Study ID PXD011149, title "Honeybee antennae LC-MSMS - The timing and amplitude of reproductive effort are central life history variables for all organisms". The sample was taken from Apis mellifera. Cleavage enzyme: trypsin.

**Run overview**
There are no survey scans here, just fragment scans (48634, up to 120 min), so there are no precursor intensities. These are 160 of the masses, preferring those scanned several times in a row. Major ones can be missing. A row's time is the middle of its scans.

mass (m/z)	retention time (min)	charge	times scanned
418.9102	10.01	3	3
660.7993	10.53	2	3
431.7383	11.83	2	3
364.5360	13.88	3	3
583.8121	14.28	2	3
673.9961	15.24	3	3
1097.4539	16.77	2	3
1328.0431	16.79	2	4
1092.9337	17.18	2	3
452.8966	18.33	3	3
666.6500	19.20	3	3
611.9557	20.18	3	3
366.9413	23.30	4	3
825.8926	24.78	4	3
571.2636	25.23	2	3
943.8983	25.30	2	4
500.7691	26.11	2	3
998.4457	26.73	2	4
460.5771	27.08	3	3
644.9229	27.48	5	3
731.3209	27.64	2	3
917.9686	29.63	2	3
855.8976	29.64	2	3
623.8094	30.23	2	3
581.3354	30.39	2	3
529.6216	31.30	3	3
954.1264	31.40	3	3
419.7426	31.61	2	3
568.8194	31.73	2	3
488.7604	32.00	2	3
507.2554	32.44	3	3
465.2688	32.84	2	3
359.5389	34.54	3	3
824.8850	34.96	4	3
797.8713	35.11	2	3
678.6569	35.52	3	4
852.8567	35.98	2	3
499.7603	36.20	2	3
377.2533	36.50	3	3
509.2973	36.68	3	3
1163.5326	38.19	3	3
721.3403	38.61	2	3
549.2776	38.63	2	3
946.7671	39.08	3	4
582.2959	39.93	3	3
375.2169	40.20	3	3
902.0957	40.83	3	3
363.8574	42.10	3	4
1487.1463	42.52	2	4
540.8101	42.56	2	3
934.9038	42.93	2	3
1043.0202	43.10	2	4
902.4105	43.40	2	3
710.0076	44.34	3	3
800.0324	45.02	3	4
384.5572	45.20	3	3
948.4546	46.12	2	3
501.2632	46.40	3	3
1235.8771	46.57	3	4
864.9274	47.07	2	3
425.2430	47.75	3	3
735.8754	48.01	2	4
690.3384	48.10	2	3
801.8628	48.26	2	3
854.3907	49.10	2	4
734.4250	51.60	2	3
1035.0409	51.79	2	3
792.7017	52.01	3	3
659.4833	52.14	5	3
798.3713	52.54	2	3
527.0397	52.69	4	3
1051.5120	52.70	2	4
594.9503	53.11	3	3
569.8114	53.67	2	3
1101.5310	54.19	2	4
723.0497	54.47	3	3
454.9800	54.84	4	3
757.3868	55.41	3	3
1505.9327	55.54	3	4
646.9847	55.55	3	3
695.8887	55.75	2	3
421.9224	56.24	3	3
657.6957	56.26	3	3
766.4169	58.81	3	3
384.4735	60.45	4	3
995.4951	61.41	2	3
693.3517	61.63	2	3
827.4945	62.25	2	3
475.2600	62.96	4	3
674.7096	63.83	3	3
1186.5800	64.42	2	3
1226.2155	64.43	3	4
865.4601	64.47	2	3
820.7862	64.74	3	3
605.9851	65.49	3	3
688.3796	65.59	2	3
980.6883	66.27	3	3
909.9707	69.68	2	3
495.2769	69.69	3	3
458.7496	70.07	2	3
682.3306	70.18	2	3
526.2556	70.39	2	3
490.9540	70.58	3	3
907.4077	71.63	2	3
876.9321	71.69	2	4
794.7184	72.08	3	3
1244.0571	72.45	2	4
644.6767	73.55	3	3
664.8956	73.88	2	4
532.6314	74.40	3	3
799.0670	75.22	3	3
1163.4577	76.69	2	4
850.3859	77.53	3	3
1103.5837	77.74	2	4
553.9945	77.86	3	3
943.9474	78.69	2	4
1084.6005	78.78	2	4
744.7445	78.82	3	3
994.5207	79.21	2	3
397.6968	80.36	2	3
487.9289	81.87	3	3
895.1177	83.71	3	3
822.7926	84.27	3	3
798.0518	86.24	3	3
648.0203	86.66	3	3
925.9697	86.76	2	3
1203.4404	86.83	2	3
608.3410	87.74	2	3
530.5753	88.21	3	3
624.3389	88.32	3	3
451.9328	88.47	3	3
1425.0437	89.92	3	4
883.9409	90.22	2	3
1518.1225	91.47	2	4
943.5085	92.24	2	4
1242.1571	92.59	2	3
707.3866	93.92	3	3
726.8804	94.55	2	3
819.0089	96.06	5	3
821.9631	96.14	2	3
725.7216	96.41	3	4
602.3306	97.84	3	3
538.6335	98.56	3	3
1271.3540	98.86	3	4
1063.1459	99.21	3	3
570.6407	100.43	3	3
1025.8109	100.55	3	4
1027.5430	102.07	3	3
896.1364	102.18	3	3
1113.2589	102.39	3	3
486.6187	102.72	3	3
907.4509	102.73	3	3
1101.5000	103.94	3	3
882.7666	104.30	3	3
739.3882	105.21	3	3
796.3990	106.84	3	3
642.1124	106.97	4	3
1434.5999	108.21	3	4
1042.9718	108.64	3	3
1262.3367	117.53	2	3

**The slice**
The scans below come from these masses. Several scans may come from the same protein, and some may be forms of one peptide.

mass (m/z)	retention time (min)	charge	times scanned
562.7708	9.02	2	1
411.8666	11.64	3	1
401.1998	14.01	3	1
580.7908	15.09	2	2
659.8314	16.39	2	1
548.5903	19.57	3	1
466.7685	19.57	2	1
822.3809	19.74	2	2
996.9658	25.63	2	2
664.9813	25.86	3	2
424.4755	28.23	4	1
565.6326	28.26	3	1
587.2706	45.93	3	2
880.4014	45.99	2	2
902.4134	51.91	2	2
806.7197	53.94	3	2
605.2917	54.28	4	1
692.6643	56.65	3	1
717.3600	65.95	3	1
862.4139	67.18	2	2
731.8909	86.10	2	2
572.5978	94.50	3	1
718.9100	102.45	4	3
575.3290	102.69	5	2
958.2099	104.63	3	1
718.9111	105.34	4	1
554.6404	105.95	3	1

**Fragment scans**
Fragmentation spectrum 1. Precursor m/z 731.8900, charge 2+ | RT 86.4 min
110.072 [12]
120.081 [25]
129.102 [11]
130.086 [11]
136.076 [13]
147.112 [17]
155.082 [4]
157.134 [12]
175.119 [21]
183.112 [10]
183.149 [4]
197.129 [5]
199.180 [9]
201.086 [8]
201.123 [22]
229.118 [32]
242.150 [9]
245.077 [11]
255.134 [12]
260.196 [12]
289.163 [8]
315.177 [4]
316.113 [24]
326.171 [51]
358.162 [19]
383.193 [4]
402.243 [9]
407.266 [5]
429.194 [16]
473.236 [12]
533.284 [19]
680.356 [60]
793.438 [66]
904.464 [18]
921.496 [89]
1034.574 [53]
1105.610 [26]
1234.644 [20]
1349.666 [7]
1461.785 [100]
Identified fragments:
175.119	y1 +R
289.163	y2 +N
402.243	y3 +L
533.284	y4 +M
680.356	y5 +F
793.438	y6 +L
921.496	y7 +Q
1034.574	y8 +L
1105.610	y9 +A
1234.644	y10 +E
1349.666	y11 +D
229.118	b2 +LD
358.162	b3 +E
429.194	b4 +A
904.464	y7-NH3
201.123	a2
201.086	internal EA
242.150	internal LQ
245.077	internal DE
316.113	internal DEA
120.081	F immonium
Possible peptides:
#1 LDEALQLFMLNR (99%)
Protein: Spectrin beta chain (LOC411744, A0A7M7GUT9)

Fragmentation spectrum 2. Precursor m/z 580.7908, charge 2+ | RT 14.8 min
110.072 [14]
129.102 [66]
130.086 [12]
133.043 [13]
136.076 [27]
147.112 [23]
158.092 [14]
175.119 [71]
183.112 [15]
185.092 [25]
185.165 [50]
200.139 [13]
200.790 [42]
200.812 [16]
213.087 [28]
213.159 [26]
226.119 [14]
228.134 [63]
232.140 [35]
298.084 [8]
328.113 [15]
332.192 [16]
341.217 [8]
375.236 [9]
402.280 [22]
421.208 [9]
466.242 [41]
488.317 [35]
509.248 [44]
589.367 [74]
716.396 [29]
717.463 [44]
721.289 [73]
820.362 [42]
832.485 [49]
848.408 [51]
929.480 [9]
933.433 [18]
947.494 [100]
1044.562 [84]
Identified fragments:
147.112	y1 +K
332.192	y3 +GQ
721.289	y6 +C(cam)NN(deam)
820.362	y7 +V
933.433	y8 +L
228.134	b2 +IN
341.217	b3 +L
129.102	y1-H2O
130.086	y1-NH3
200.139	a2
133.043	C(cam) immonium
Possible peptides:
#1 INLVC(cam)NN(deam)GQK (90%)
#2 INLVC(cam)N(deam)NGQK (10%)
Protein: Spectrin beta chain (LOC411744, A0A7M7GUT9)

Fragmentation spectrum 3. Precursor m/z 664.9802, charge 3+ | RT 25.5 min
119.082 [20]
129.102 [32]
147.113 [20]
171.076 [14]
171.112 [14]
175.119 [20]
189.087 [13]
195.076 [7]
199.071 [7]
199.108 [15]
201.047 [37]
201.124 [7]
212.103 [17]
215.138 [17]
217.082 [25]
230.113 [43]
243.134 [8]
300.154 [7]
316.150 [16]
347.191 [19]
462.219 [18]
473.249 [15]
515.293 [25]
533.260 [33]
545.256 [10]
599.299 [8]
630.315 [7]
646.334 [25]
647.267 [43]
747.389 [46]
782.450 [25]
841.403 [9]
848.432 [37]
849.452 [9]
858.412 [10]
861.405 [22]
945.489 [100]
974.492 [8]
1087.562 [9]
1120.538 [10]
Identified fragments:
147.113	y1 +K
347.191	y3 +AE
462.219	y4 +D
533.260	y5 +A
646.334	y6 +L
747.389	y7 +T
848.432	y8 +T
945.489	y9 +P
473.249	y9++
230.113	b2 +TQ
545.256	b5 +TDV
129.102	y1-H2O
212.103	b2-H2O
171.112	internal VA
189.087	internal TD-CO
199.071	internal TD-H2O
199.108	internal TP
215.138	internal TL
217.082	internal TD
300.154	internal TPT
316.150	internal TDV
Possible peptides:
#1 TQTDVASEDTPTTLADAEK (99%)
Protein: Spectrin beta chain (LOC411744, A0A7M7GUT9)

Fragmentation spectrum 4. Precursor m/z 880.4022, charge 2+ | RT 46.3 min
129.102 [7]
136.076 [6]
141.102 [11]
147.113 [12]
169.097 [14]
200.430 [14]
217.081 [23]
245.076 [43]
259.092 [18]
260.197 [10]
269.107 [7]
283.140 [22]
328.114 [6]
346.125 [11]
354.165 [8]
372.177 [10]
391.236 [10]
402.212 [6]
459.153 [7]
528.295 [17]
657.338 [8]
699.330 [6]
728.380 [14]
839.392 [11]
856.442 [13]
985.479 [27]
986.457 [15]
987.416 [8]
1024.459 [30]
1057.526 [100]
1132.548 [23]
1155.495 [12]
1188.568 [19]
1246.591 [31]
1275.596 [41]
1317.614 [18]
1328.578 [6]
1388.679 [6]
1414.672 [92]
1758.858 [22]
Identified fragments:
147.113	y1 +K
260.197	y2 +I
391.236	y3 +M
528.295	y4 +H
657.338	y5 +E
728.380	y6 +A
856.442	y7 +Q
985.479	y8 +E
1132.548	y9 +F
1246.591	y10 +N
1317.614	y11 +A
1414.672	y12 +P
245.076	b2 +DE
346.125	b3 +T
129.102	y1-H2O
699.330	y12-NH3++
328.114	b3-H2O
217.081	a2
141.102	internal PA-CO
169.097	internal PA
269.107	internal HM
283.140	internal PAN
Possible peptides:
#1 DETPANFEQAEHMIK (99%)
Protein: Spectrin beta chain (LOC411744, A0A7M7GUT9)

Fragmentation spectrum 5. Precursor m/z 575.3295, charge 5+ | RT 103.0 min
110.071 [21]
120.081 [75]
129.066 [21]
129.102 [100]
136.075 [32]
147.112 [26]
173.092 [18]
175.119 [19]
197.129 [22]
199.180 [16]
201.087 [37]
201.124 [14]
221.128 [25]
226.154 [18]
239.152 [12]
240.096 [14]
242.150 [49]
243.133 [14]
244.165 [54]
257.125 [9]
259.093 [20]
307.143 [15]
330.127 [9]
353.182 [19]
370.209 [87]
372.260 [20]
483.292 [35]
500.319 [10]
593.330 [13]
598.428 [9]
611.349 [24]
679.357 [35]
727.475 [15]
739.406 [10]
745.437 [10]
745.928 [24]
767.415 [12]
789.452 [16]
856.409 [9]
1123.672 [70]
Identified fragments:
147.112	y1 +K
244.165	y2 +P
372.260	y3 +K
598.428	y5 +II
727.475	y6 +E
1123.672	y10
242.150	b2 +LQ
370.209	b3 +Q
483.292	b4 +L
611.349	b5 +Q
739.406	b6 +Q
129.102	y1-H2O
226.154	y2-H2O
745.437	y13-H2O++
745.928	y13-NH3++
353.182	b3-NH3
173.092	internal AE-CO
201.087	internal AE
243.133	internal EL
257.125	internal QQ
259.093	internal EE
330.127	internal AEE
Possible peptides:
#1 LQQLQQAAEELIQQKPDLAEIIKPK (90%)
Protein: Spectrin beta chain (LOC411744, A0A7M7GUT9)

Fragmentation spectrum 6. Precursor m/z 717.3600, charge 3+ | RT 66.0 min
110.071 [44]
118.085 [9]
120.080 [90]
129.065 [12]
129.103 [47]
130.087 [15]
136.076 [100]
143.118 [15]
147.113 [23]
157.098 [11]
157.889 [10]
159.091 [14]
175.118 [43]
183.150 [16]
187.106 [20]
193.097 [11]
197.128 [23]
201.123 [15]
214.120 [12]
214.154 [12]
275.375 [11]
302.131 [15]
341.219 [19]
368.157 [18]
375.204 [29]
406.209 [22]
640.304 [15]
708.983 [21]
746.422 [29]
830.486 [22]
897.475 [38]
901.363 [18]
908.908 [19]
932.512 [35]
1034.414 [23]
Identified fragments:
147.113	y1 +K
406.209	y3 +MQ
746.422	y6 +NIL
932.512	y8 +SV
1034.414	b10
129.103	y1-H2O
130.087	y1-NH3
214.154	a2
Possible peptides:
#1 QIESTDTGSDLASVNILMQK (90%)
Protein: Spectrin beta chain (LOC411744, A0A7M7GUT9)

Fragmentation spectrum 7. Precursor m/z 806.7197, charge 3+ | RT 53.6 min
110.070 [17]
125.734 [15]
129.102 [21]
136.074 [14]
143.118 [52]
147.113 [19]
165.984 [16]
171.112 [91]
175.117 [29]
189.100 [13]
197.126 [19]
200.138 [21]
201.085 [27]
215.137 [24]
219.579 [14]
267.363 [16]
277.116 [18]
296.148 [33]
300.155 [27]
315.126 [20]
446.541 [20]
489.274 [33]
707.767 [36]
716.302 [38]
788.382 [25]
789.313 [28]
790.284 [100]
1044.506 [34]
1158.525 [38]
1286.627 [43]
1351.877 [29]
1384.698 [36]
Identified fragments:
175.117	y1 +R
489.274	y4 +KGE
1044.506	y9
1286.627	y11 +LE
171.112	b2 +VA
300.155	b3 +E
143.118	a2
315.126	internal ADQ
110.070	H immonium
Possible peptides:
#1 VAELADQFEELETTTHDKGER (90%)
Protein: Spectrin beta chain (LOC411744, A0A7M7GUT9)

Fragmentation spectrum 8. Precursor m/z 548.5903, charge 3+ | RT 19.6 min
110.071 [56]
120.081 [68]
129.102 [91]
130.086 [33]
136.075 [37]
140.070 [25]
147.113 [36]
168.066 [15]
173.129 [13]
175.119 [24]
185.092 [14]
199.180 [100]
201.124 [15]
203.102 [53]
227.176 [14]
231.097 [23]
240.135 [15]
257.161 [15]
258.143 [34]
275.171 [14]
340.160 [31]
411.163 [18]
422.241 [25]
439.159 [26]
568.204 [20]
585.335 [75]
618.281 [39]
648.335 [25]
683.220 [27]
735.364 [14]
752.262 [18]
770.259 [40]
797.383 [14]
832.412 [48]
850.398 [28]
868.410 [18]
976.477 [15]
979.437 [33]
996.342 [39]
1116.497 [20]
Identified fragments:
147.113	y1 +K
275.171	y2 +Q
422.241	y3 +F
648.335	y5 +PE
735.364	y6 +S
850.398	y7 +D
979.437	y8 +E
1116.497	y9 +H
227.176	b2 +LI
129.102	y1-H2O
130.086	y1-NH3
257.161	y2-H2O
258.143	y2-NH3
199.180	a2
439.159	internal DEGH
110.071	H immonium
120.081	F immonium
Possible peptides:
#1 LIDEGHEDSPEFQK (99%)
Protein: Spectrin beta chain (LOC411744, A0A7M7GUT9)

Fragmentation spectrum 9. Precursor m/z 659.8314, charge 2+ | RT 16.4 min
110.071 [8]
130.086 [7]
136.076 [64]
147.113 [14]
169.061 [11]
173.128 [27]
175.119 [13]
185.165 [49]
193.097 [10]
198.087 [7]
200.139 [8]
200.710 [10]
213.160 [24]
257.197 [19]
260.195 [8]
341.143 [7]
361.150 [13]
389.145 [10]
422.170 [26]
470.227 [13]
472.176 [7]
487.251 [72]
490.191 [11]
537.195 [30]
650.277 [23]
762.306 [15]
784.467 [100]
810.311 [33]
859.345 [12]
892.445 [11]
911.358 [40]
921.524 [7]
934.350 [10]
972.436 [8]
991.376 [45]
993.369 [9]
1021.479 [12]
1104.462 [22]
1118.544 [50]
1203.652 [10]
Identified fragments:
147.113	y1 +K
260.195	y2 +I
892.445	y7
1021.479	y8 +E
1118.544	y9 +P
130.086	y1-NH3
173.128	a2
Possible peptides:
#1 TVPEDKMEEIK (90%)
Protein: Spectrin beta chain (LOC411744, A0A7M7GUT9)
Apparently also in the isolation window: IVIGGDC(cam)DPNEK, charge 2, m/z 658.81; its peaks: b2 213.160, y4 487.251, y6 762.306, y9 991.376, y10 1104.462

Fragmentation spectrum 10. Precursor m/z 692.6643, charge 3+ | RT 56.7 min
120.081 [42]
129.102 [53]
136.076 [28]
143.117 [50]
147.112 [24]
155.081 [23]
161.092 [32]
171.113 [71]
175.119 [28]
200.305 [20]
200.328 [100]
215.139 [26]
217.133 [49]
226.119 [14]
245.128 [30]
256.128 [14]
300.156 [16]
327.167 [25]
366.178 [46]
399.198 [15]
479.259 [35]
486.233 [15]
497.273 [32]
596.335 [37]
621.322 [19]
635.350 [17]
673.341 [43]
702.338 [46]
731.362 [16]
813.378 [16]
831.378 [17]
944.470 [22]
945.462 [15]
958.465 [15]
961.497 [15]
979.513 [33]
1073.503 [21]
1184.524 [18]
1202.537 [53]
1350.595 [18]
Against scan 7, this peptide measures about 342.17 Da lighter. Shared peaks include scan 7's b2 and b3. Shifted by that mass: that scan's y4 to 147.112 (y1 here), y9 to 702.338 (y6 here), y11 to 944.470 (y8 here).
Identified fragments:
147.112	y1 +K
399.198	y3 +HD
702.338	y6 +TTT
831.378	y7 +E
944.470	y8 +L
1073.503	y9 +E
1202.537	y10 +E
171.113	b2 +VA
300.156	b3 +E
129.102	y1-H2O
813.378	y7-H2O
1184.524	y10-H2O
143.117	a2
120.081	F immonium
Possible peptides:
#1 VAELADQFEELETTTHDK (99%)
Protein: Spectrin beta chain (LOC411744, A0A7M7GUT9)

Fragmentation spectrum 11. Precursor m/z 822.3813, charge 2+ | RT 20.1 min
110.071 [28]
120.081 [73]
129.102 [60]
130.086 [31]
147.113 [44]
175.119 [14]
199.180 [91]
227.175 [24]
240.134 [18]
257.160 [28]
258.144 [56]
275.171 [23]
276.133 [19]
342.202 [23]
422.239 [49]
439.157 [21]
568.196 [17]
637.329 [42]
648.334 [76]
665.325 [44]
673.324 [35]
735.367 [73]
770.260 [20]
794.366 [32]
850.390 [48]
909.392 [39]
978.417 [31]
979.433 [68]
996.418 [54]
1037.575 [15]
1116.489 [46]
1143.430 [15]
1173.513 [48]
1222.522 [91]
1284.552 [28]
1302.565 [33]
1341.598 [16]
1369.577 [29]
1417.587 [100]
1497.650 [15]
Same neutral mass as scan 8, at another charge. Recurring here: scan 8's y1, y2, y3, y5, y6, y7, y8 and y9.
Identified fragments:
147.113	y1 +K
275.171	y2 +Q
422.239	y3 +F
648.334	y5 +PE
735.367	y6 +S
850.390	y7 +D
979.433	y8 +E
1116.489	y9 +H
1173.513	y10 +G
1302.565	y11 +E
1417.587	y12 +D
227.175	b2 +LI
342.202	b3 +D
665.325	b6 +EGH
794.366	b7 +E
909.392	b8 +D
996.418	b9 +S
1222.522	b11 +PE
1369.577	b12 +F
1497.650	b13 +Q
129.102	y1-H2O
130.086	y1-NH3
257.160	y2-H2O
258.144	y2-NH3
1284.552	y11-H2O
978.417	b9-H2O
199.180	a2
637.329	a6
1341.598	a12
276.133	internal FQ
439.157	internal DEGH
110.071	H immonium
120.081	F immonium
Possible peptides:
#1 LIDEGHEDSPEFQK (99%)
Protein: Spectrin beta chain (LOC411744, A0A7M7GUT9)

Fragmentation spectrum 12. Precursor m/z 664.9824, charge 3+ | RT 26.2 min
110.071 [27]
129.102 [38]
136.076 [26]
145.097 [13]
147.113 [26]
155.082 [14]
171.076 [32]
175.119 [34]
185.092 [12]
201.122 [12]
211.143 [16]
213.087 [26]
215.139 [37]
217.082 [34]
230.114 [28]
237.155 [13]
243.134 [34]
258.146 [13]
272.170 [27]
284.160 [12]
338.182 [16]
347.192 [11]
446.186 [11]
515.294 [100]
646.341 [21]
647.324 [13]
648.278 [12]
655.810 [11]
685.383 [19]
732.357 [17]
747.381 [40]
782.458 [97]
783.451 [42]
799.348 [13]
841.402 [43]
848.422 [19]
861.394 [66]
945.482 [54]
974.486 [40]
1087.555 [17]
The same precursor as scan 3. Recurring here: that scan's b2, y1, y3, y6, y7, y8 and y9.
Identified fragments:
147.113	y1 +K
347.192	y3 +AE
646.341	y6 +LAD
747.381	y7 +T
848.422	y8 +T
945.482	y9 +P
230.114	b2 +TQ
446.186	b4 +TD
129.102	y1-H2O
258.146	y2-H2O
213.087	b2-NH3
Possible peptides:
#1 TQTDVASEDTPTTLADAEK (90%)
Protein: Spectrin beta chain (LOC411744, A0A7M7GUT9)

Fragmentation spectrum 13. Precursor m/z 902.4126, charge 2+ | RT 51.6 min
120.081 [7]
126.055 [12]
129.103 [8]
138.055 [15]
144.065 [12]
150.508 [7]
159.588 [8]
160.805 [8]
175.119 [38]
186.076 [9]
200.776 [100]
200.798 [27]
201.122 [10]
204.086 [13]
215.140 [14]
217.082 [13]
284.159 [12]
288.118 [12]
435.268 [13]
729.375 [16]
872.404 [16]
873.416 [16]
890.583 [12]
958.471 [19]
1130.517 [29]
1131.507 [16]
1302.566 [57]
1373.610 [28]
Identified fragments:
175.119	y1 +R
435.268	y3 +FL
729.375	y5 +YM
958.471	y7 +TQ
1130.517	y9 +GD
1302.566	y11 +GD
1373.610	y12 +A
215.140	b2 +LT
284.159	b3-H2O
217.082	internal SE
288.118	internal SEA
120.081	F immonium
Possible peptides:
#1 LTSEAGDGDTQYMFLR (99%)
Protein: Spectrin beta chain (LOC411744, A0A7M7GUT9)

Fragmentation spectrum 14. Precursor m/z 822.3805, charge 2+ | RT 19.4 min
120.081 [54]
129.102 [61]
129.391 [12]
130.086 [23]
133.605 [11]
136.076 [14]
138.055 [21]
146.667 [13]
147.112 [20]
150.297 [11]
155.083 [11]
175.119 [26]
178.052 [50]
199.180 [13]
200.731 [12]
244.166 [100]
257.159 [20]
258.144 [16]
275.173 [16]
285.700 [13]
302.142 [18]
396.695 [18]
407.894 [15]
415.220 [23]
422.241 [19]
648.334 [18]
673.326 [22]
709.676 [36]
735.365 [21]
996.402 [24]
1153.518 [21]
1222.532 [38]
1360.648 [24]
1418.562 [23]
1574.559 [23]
The same precursor as scan 11. The peaks in common include scan 11's b11, y1, y2, y3, y5 and y6.
Identified fragments:
147.112	y1 +K
275.173	y2 +Q
422.241	y3 +F
648.334	y5 +PE
735.365	y6 +S
1222.532	b11
129.102	y1-H2O
130.086	y1-NH3
257.159	y2-H2O
258.144	y2-NH3
199.180	a2
120.081	F immonium
Possible peptides:
#1 LIDEGHEDSPEFQK (90%)
Protein: Spectrin beta chain (LOC411744, A0A7M7GUT9)

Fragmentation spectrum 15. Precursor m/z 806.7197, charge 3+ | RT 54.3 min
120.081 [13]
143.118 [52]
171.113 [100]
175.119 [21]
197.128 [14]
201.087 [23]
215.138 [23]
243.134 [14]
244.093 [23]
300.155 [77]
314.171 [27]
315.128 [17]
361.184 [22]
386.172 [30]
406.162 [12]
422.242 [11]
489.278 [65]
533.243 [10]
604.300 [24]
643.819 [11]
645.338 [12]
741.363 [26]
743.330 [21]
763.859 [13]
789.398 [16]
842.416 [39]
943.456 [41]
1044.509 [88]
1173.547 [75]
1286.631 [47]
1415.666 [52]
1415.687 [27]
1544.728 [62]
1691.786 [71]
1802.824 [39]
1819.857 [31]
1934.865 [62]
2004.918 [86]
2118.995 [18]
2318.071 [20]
The same precursor as scan 7. Recurring here: that scan's b2, b3, y1, y4, y9 and y11.
Identified fragments:
175.119	y1 +R
361.184	y3 +GE
489.278	y4 +K
604.300	y5 +D
741.363	y6 +H
842.416	y7 +T
943.456	y8 +T
1044.509	y9 +T
1173.547	y10 +E
1286.631	y11 +L
643.819	y11++
1415.666	y12 +E
1544.728	y13 +E
1691.786	y14 +F
1819.857	y15 +Q
1934.865	y16 +D
2118.995	y18 +LA
171.113	b2 +VA
300.155	b3 +E
763.859	y13-H2O++
1802.824	y15-NH3
143.118	a2
201.087	internal AE
215.138	internal EL-CO
243.134	internal EL
244.093	internal DQ
314.171	internal AEL
315.128	internal ADQ
406.162	internal FEE
120.081	F immonium
Possible peptides:
#1 VAELADQFEELETTTHDKGER (99%)
Protein: Spectrin beta chain (LOC411744, A0A7M7GUT9)

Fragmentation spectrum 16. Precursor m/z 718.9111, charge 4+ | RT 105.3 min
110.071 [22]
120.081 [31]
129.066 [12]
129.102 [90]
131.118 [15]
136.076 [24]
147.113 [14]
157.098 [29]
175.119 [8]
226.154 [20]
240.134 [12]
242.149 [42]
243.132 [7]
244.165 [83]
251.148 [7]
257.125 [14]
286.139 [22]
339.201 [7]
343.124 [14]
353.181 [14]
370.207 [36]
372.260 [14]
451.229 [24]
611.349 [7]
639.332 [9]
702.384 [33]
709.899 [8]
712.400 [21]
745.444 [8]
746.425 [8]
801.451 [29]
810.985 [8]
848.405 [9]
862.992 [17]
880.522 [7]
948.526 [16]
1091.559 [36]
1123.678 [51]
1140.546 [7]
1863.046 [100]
The same neutral mass as scan 5, at another charge, but 2 min later. Shared peaks include that scan's b2, b3, b5, y1, y2, y3 and y10.
Identified fragments:
147.113	y1 +K
244.165	y2 +P
372.260	y3 +K
1123.678	y10
810.985	y14++
242.149	b2 +LQ
370.207	b3 +Q
611.349	b5 +LQ
129.102	y1-H2O
226.154	y2-H2O
745.444	y13-H2O++
353.181	b3-NH3
639.332	internal PDLAEI
Possible peptides:
#1 LQQLQQAAEELIQQKPDLAEIIKPK (90%)
Protein: Spectrin beta chain (LOC411744, A0A7M7GUT9)

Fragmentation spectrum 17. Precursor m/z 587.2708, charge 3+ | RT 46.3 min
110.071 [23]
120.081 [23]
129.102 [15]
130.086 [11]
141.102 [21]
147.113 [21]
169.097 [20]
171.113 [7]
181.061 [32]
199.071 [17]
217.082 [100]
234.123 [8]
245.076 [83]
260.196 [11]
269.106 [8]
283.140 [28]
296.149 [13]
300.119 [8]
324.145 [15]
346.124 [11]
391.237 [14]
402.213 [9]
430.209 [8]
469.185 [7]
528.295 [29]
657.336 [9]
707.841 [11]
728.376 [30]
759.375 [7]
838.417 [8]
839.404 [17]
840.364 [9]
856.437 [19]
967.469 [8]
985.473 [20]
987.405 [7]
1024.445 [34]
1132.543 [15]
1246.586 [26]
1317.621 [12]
Same neutral mass as scan 4, in a different charge state and at about the same time. Shared peaks include scan 4's y4, y5, y6, y7, y8, y9, y10 and y11.
Identified fragments:
147.113	y1 +K
260.196	y2 +I
391.237	y3 +M
528.295	y4 +H
657.336	y5 +E
728.376	y6 +A
856.437	y7 +Q
985.473	y8 +E
1132.543	y9 +F
1246.586	y10 +N
1317.621	y11 +A
707.841	y12++ +P
245.076	b2 +DE
346.124	b3 +T
129.102	y1-H2O
130.086	y1-NH3
838.417	y7-H2O
839.404	y7-NH3
967.469	y8-H2O
217.082	a2
141.102	internal PA-CO
169.097	internal PA
269.106	internal HM
283.140	internal PAN
430.209	internal PANF
469.185	internal AEHM
110.071	H immonium
120.081	F immonium
Possible peptides:
#1 DETPANFEQAEHMIK (99%)
Protein: Spectrin beta chain (LOC411744, A0A7M7GUT9)

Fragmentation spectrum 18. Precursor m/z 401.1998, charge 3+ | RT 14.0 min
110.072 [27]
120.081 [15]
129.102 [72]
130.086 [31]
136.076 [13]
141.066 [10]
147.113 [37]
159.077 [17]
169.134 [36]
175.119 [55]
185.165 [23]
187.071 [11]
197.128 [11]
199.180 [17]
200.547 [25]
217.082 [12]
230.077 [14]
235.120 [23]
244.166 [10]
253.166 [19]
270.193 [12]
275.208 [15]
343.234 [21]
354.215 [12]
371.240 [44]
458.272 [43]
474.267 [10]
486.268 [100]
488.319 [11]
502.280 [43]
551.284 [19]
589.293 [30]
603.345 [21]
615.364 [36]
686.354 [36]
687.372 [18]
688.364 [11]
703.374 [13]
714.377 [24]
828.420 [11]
Identified fragments:
147.113	y1 +K
551.284	y5
129.102	y1-H2O
130.086	y1-NH3
185.165	a2
110.072	H immonium
120.081	F immonium
Possible peptides:
#1 LVDEGHFAADK (60%)
Protein: Spectrin beta chain (LOC411744, A0A7M7GUT9), if the peptide is right
Apparently also in the isolation window: LRSEIDNVKK, charge 3, m/z 401.23; its peaks: b2 270.193, y2 275.208, b4 486.268, y4 488.319, y5 603.345, b6 714.377, b7 828.420

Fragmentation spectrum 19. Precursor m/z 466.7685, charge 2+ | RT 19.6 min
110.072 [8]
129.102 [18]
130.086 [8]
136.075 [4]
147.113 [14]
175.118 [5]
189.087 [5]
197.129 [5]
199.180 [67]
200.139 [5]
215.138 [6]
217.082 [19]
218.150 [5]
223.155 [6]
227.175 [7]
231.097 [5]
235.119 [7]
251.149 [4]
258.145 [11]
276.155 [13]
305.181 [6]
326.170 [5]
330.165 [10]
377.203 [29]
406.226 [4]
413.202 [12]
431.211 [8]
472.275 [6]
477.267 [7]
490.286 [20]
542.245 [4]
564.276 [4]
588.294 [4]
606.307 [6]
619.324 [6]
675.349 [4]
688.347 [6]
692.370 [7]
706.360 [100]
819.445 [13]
Identified fragments:
147.113	y1 +K
276.155	y2 +E
377.203	y3 +T
490.286	y4 +L
619.324	y5 +E
706.360	y6 +S
819.445	y7 +I
227.175	b2 +LI
129.102	y1-H2O
130.086	y1-NH3
258.145	y2-H2O
472.275	y4-H2O
688.347	y6-H2O
199.180	a2
189.087	internal SE-CO
197.129	internal LT-H2O
215.138	internal LT
217.082	internal SE
231.097	internal TE
330.165	internal ISE
431.211	internal SELT
Possible peptides:
#1 LISELTEK (99%)
Protein: Spectrin beta chain (LOC411744, A0A7M7GUT9)

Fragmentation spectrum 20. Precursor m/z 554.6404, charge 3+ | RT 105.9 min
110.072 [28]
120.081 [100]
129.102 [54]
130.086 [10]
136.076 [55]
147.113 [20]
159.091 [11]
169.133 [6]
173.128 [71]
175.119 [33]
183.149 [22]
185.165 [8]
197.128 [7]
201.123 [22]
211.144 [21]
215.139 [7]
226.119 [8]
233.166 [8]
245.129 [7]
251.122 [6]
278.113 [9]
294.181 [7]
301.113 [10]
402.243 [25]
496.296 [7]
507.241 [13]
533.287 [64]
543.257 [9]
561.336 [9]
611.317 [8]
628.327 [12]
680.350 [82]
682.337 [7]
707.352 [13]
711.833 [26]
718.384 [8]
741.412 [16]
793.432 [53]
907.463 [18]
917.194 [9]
Relative to scan 1, the neutral mass is about 199.13 Da heavier. Shared peaks include scan 1's y1, y3, y4, y5 and y6. Shifted by that mass: that scan's b4 to 628.327 (b6 here).
Identified fragments:
175.119	y1 +R
402.243	y3 +LN
533.287	y4 +M
680.350	y5 +F
793.432	y6 +L
628.327	b6
741.412	b7 +L
245.129	internal ML
120.081	F immonium
Possible peptides:
#1 AKLDEALQLFMLNR (99%)
Protein: Spectrin beta chain (LOC411744, A0A7M7GUT9)

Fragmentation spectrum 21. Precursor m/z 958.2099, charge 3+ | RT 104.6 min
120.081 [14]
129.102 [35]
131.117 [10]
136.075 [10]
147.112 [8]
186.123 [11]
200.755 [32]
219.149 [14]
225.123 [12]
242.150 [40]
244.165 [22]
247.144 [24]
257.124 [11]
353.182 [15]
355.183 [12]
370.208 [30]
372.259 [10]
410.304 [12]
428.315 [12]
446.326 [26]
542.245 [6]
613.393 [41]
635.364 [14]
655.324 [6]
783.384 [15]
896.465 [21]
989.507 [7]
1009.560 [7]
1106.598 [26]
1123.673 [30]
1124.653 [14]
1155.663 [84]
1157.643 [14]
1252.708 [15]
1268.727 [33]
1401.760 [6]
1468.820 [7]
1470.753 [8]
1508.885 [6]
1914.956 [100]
The same neutral mass as scan 5, in a different charge state, but 2 min later. The peaks in common include scan 5's b2, b3, y1, y2, y3 and y10.
Identified fragments:
147.112	y1 +K
244.165	y2 +P
372.259	y3 +K
1123.673	y10
242.150	b2 +LQ
370.208	b3 +Q
129.102	y1-H2O
225.123	b2-NH3
353.182	b3-NH3
Possible peptides:
#1 LQQLQQAAEELIQQKPDLAEIIKPK (90%)
Protein: Spectrin beta chain (LOC411744, A0A7M7GUT9)

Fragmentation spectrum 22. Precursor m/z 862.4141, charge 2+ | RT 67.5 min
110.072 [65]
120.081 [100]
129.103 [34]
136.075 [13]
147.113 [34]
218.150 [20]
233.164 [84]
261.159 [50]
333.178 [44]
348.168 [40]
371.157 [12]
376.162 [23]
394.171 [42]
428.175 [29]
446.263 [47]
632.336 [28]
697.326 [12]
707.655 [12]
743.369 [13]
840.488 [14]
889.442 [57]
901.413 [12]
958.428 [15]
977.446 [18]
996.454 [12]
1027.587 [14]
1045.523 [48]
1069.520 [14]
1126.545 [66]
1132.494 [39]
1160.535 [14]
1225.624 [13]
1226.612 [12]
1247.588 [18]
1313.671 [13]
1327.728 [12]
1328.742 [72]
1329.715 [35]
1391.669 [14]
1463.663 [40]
Identified fragments:
147.113	y1 +K
333.178	y3 +GE
446.263	y4 +I
632.336	y5 +W
889.442	y7 +EQ
1045.523	y9 +GV
1160.535	y10 +D
1247.588	y11 +S
1463.663	y13 +SE
261.159	b2 +LF
1391.669	b12
129.103	y1-H2O
743.369	y6-NH3
233.164	a2
120.081	F immonium
Possible peptides:
#1 LFSESDGVEQWIGEK (99%)
Protein: Spectrin beta chain (LOC411744, A0A7M7GUT9)

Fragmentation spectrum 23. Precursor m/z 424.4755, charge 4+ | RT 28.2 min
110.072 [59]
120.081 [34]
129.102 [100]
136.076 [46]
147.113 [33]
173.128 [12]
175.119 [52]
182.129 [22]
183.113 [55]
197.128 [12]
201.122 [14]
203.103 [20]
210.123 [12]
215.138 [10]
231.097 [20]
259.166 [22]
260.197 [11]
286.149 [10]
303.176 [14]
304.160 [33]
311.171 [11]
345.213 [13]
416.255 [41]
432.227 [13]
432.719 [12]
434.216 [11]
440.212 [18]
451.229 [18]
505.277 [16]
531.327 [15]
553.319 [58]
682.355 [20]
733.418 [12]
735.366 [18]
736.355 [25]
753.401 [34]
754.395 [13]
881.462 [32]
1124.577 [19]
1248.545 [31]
Identified fragments:
175.119	y1 +R
303.176	y2 +Q
416.255	y3 +L
553.319	y4 +H
682.355	y5 +E
753.401	y6 +A
881.462	y7 +Q
505.277	y8++ +K
1124.577	y9 +D
286.149	y2-NH3
432.227	y7-H2O++
432.719	y7-NH3++
210.123	b2-H2O
311.171	b3-H2O
440.212	b4-H2O
173.128	internal VT-CO
183.113	internal VT-H2O
201.122	internal VT
203.103	internal TE-CO
231.097	internal TE
451.229	internal AEHL
110.072	H immonium
Possible peptides:
#1 QVTELDKQAEHLQR (99%)
Protein: Spectrin beta chain (LOC411744, A0A7M7GUT9)

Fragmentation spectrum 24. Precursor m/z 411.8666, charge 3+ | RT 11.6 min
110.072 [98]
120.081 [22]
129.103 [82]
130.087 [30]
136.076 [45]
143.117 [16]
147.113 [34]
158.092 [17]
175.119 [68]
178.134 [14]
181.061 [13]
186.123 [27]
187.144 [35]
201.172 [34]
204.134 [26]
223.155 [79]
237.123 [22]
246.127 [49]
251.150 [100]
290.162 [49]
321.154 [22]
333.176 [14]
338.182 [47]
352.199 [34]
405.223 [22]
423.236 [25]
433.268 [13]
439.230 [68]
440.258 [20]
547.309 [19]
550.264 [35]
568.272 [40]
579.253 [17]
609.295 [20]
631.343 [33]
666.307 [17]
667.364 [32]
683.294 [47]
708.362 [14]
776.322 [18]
Identified fragments:
175.119	y1 +R
338.182	y2 +Y
439.230	y3 +T
568.272	y4 +E
683.294	y5 +D
251.150	b2 +HI
352.199	b3 +T
423.236	b4 +A
158.092	y1-NH3
321.154	y2-NH3
550.264	y4-H2O
405.223	b4-H2O
223.155	a2
110.072	H immonium
136.076	Y immonium
Possible peptides:
#1 HITAQDETYR (99%)
Protein: Spectrin beta chain (LOC411744, A0A7M7GUT9)

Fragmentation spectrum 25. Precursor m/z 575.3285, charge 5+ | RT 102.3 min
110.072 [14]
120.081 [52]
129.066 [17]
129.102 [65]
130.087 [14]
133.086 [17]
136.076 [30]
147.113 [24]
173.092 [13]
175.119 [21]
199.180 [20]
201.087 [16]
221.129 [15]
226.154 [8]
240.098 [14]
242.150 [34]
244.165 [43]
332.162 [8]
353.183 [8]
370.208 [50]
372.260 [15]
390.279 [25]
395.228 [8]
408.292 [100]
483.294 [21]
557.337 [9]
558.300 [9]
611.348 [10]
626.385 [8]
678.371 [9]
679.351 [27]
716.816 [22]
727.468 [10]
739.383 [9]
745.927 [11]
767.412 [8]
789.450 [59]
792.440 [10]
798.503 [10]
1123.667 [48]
The same neutral mass as scan 21, in a different charge state, but 2 min earlier. Recurring here: scan 21's b2, b3, y1, y2, y3 and y10.
Identified fragments:
147.113	y1 +K
244.165	y2 +P
372.260	y3 +K
727.468	y6 +EII
798.503	y7 +A
1123.667	y10 +PDL
626.385	y11++ +K
242.150	b2 +LQ
370.208	b3 +Q
483.294	b4 +L
611.348	b5 +Q
129.102	y1-H2O
130.087	y1-NH3
226.154	y2-H2O
745.927	y13-NH3++
353.183	b3-NH3
792.440	b7-H2O
Possible peptides:
#1 LQQLQQAAEELIQQKPDLAEIIKPK (90%)
Protein: Spectrin beta chain (LOC411744, A0A7M7GUT9)

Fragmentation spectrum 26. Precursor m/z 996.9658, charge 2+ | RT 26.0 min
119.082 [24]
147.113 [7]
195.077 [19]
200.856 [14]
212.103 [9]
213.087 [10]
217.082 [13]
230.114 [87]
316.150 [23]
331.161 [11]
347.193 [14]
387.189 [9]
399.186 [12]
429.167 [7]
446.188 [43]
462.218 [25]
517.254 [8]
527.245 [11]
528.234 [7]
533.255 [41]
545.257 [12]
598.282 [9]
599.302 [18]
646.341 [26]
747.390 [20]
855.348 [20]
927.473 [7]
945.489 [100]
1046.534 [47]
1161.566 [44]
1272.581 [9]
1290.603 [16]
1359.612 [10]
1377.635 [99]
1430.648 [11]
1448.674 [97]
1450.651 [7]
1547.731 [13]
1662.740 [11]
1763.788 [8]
The same neutral mass as scan 3, at another charge and at about the same time. Recurring here: scan 3's b5, y1, y3, y4, y5, y6, y7 and y9.
Identified fragments:
147.113	y1 +K
347.193	y3 +AE
462.218	y4 +D
533.255	y5 +A
646.341	y6 +L
747.390	y7 +T
945.489	y9 +PT
1046.534	y10 +T
1161.566	y11 +D
1290.603	y12 +E
1377.635	y13 +S
1448.674	y14 +A
1547.731	y15 +V
230.114	b2 +TQ
331.161	b3 +T
446.188	b4 +D
545.257	b5 +V
927.473	y9-H2O
212.103	b2-H2O
213.087	b2-NH3
429.167	b4-NH3
527.245	b5-H2O
528.234	b5-NH3
598.282	b6-H2O
217.082	internal TD
316.150	internal TDV
387.189	internal TDVA
599.302	internal PTTLAD
Possible peptides:
#1 TQTDVASEDTPTTLADAEK (99%)
Protein: Spectrin beta chain (LOC411744, A0A7M7GUT9)

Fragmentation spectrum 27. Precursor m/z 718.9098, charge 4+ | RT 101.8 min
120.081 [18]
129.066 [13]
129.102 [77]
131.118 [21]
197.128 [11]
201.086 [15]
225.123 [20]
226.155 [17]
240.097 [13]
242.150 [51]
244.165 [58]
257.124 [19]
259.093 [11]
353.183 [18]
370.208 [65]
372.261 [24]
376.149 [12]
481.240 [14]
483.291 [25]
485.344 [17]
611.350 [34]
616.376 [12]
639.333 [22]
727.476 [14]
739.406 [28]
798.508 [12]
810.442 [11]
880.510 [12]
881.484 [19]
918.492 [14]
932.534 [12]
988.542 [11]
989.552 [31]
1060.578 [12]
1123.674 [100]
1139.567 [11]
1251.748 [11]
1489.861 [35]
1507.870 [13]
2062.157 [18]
Same neutral mass as scan 5, in a different charge state. The peaks in common include scan 5's b3, b4, b5, b6, y2, y3, y6 and y10.
Identified fragments:
244.165	y2 +PK
372.261	y3 +K
485.344	y4 +I
727.476	y6 +EI
798.508	y7 +A
1123.674	y10 +PDL
1507.870	y13 +QQK
242.150	b2 +LQ
370.208	b3 +Q
483.291	b4 +L
611.350	b5 +Q
739.406	b6 +Q
810.442	b7 +A
881.484	b8 +A
1139.567	b10 +EE
129.102	y1-H2O
226.155	y2-H2O
1489.861	y13-H2O
225.123	b2-NH3
353.183	b3-NH3
201.086	internal AE
257.124	internal QQ
259.093	internal EE
639.333	internal PDLAEI
Possible peptides:
#1 LQQLQQAAEELIQQKPDLAEIIKPK (99%)
Protein: Spectrin beta chain (LOC411744, A0A7M7GUT9)

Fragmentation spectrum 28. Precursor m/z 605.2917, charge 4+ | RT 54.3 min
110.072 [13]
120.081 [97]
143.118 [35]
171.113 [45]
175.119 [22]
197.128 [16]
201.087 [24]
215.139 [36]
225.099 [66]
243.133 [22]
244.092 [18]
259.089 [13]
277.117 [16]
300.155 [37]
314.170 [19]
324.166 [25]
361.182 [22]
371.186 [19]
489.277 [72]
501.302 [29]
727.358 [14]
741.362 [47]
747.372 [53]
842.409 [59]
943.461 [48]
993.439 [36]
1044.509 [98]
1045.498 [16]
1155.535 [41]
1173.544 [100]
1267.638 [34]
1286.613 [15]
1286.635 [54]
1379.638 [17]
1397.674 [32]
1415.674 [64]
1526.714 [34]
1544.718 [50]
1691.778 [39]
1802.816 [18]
Same neutral mass as scan 7, at another charge. The peaks in common include that scan's b2, b3, y1, y4, y9 and y11.
Identified fragments:
175.119	y1 +R
361.182	y3 +GE
489.277	y4 +K
741.362	y6 +HD
371.186	y6++
842.409	y7 +T
943.461	y8 +T
1044.509	y9 +T
1173.544	y10 +E
1286.635	y11 +L
1415.674	y12 +E
1544.718	y13 +E
1691.778	y14 +F
171.113	b2 +VA
300.155	b3 +E
727.358	b7
1155.535	y10-H2O
1397.674	y12-H2O
1526.714	y13-H2O
1802.816	y15-NH3
143.118	a2
201.087	internal AE
215.139	internal EL-CO
243.133	internal EL
244.092	internal DQ
277.117	internal FE
314.170	internal AEL
110.072	H immonium
120.081	F immonium
Possible peptides:
#1 VAELADQFEELETTTHDKGER (99%)
Protein: Spectrin beta chain (LOC411744, A0A7M7GUT9)

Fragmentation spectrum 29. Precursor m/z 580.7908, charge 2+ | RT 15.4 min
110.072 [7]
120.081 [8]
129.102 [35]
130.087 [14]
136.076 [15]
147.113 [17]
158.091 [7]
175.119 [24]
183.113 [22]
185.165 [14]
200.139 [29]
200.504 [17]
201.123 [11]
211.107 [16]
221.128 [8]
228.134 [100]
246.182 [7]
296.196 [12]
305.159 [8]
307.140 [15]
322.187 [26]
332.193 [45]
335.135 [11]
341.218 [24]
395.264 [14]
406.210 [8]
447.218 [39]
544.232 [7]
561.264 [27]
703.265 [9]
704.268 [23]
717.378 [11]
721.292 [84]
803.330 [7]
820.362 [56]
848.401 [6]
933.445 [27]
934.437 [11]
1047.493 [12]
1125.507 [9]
Same precursor as scan 2. Recurring here: that scan's b2, b3, y1, y3, y6, y7 and y8.
Identified fragments:
147.113	y1 +K
332.193	y3 +GQ
447.218	y4 +N(deam)
561.264	y5 +N
721.292	y6 +C(cam)
820.362	y7 +V
933.445	y8 +L
1047.493	y9 +N
228.134	b2 +IN
341.218	b3 +L
129.102	y1-H2O
130.087	y1-NH3
544.232	y5-NH3
704.268	y6-NH3
803.330	y7-NH3
211.107	b2-NH3
200.139	a2
Possible peptides:
#1 INLVC(cam)NN(deam)GQK (98%)
Protein: Spectrin beta chain (LOC411744, A0A7M7GUT9)

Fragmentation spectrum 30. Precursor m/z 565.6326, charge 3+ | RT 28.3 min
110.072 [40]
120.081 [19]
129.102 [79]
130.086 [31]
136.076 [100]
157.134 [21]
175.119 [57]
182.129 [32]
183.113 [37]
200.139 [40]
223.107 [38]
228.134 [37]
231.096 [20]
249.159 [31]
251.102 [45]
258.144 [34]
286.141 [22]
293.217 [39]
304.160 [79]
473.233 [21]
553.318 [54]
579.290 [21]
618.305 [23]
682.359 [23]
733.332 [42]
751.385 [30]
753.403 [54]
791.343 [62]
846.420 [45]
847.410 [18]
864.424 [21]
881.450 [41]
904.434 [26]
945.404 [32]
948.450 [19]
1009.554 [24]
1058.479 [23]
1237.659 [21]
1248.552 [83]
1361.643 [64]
The same neutral mass as scan 23, in a different charge state and at about the same time. Shared peaks include that scan's y1, y4, y5, y6 and y7.
Identified fragments:
175.119	y1 +R
553.318	y4 +HLQ
682.359	y5 +E
753.403	y6 +A
881.450	y7 +Q
1009.554	y8 +K
1237.659	y10 +LD
228.134	b2 +QV
864.424	y7-NH3
200.139	a2
110.072	H immonium
Possible peptides:
#1 QVTELDKQAEHLQR (99%)
Protein: Spectrin beta chain (LOC411744, A0A7M7GUT9)

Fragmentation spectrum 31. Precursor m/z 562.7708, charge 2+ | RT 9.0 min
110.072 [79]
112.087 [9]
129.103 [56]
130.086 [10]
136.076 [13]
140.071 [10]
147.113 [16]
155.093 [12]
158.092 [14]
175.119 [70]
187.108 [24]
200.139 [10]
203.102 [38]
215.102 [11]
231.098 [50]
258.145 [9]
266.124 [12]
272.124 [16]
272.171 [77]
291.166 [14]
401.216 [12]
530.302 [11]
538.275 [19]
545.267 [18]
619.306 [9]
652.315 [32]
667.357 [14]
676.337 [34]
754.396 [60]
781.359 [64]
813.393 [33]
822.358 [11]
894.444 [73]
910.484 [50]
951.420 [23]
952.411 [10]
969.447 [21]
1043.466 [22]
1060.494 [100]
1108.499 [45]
Identified fragments:
175.119	y1 +R
272.171	y2 +P
401.216	y3 +E
538.275	y4 +H
652.315	y5 +N
781.359	y6 +E
894.444	y7 +I
231.098	b2 +TE
158.092	y1-NH3
203.102	a2
110.072	H immonium
112.087	R-NH3 immonium
Possible peptides:
#1 TEIENHEPR (99%)
Protein: Spectrin beta chain (LOC411744, A0A7M7GUT9)

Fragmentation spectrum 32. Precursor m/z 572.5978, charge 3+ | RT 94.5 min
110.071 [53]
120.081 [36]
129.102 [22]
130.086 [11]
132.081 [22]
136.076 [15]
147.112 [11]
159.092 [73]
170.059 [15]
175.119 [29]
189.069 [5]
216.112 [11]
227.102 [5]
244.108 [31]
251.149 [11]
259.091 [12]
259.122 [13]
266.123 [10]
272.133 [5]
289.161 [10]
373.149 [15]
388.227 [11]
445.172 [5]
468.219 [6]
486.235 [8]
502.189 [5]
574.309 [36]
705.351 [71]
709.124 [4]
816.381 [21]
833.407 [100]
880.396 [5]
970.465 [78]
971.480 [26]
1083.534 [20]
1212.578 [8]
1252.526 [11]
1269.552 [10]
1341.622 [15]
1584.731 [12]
Identified fragments:
175.119	y1 +R
289.161	y2 +N
388.227	y3 +V
574.309	y4 +W
705.351	y5 +M
833.407	y6 +Q
970.465	y7 +H
1341.622	y10 +EEL
1584.731	y12 +GW
189.069	b2 +MG
272.133	y2-NH3
816.381	y6-NH3
216.112	internal GW-CO
244.108	internal GW
251.149	internal LH
259.091	internal EE
266.123	internal HQ
373.149	internal GWE
445.172	internal WEE
502.189	internal GWEE
110.071	H immonium
159.092	W immonium
Possible peptides:
#1 MGWEELHQMWVNR (99%)
Protein: Spectrin beta chain (LOC411744, A0A7M7GUT9)

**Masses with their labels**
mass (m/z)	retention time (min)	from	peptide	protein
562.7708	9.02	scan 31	TEIENHEPR	Spectrin beta chain (A0A7M7GUT9)
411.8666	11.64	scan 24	HITAQDETYR	Spectrin beta chain (A0A7M7GUT9)
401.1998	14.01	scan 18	LVDEGHFAADK (uncertain)	Spectrin beta chain (A0A7M7GUT9), if the peptide is right
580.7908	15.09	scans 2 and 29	INLVC(cam)NN(deam)GQK	Spectrin beta chain (A0A7M7GUT9)
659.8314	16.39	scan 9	TVPEDKMEEIK	Spectrin beta chain (A0A7M7GUT9)
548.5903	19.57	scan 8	LIDEGHEDSPEFQK	Spectrin beta chain (A0A7M7GUT9)
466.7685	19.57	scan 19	LISELTEK	Spectrin beta chain (A0A7M7GUT9)
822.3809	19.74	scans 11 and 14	LIDEGHEDSPEFQK	Spectrin beta chain (A0A7M7GUT9)
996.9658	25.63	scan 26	TQTDVASEDTPTTLADAEK	Spectrin beta chain (A0A7M7GUT9)
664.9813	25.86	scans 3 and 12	TQTDVASEDTPTTLADAEK	Spectrin beta chain (A0A7M7GUT9)
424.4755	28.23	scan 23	QVTELDKQAEHLQR	Spectrin beta chain (A0A7M7GUT9)
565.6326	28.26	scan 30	QVTELDKQAEHLQR	Spectrin beta chain (A0A7M7GUT9)
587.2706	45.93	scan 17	DETPANFEQAEHMIK	Spectrin beta chain (A0A7M7GUT9)
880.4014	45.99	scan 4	DETPANFEQAEHMIK	Spectrin beta chain (A0A7M7GUT9)
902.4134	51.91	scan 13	LTSEAGDGDTQYMFLR	Spectrin beta chain (A0A7M7GUT9)
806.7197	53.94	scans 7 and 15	VAELADQFEELETTTHDKGER	Spectrin beta chain (A0A7M7GUT9)
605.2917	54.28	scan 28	VAELADQFEELETTTHDKGER	Spectrin beta chain (A0A7M7GUT9)
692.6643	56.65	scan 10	VAELADQFEELETTTHDK	Spectrin beta chain (A0A7M7GUT9)
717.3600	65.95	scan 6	QIESTDTGSDLASVNILMQK	Spectrin beta chain (A0A7M7GUT9)
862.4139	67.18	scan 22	LFSESDGVEQWIGEK	Spectrin beta chain (A0A7M7GUT9)
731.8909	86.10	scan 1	LDEALQLFMLNR	Spectrin beta chain (A0A7M7GUT9)
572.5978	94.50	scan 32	MGWEELHQMWVNR	Spectrin beta chain (A0A7M7GUT9)
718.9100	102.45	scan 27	LQQLQQAAEELIQQKPDLAEIIKPK	Spectrin beta chain (A0A7M7GUT9)
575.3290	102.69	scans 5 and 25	LQQLQQAAEELIQQKPDLAEIIKPK	Spectrin beta chain (A0A7M7GUT9)
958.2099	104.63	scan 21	LQQLQQAAEELIQQKPDLAEIIKPK	Spectrin beta chain (A0A7M7GUT9)
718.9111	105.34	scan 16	LQQLQQAAEELIQQKPDLAEIIKPK	Spectrin beta chain (A0A7M7GUT9)
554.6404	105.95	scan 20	AKLDEALQLFMLNR	Spectrin beta chain (A0A7M7GUT9)

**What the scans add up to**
- Scans 1, 2, 3, 4, 5, 6, 7, 8, 9, 10, 11, 12, 13, 14, 15, 16, 17, 19, 20, 21, 22, 23, 24, 25, 26, 27, 28, 29, 30, 31 and 32: 18 peptides of Spectrin beta chain (LOC411744, A0A7M7GUT9). These scans cover residues 850-864, 1077-1095, 1124-1139, 1147-1159, 1193-1207, 1293-1302, 1328-1373, 1400-1419, 1433-1457, 1532-1572 and 1691-1704 of its 2401 residues. Scan 18 may belong here too.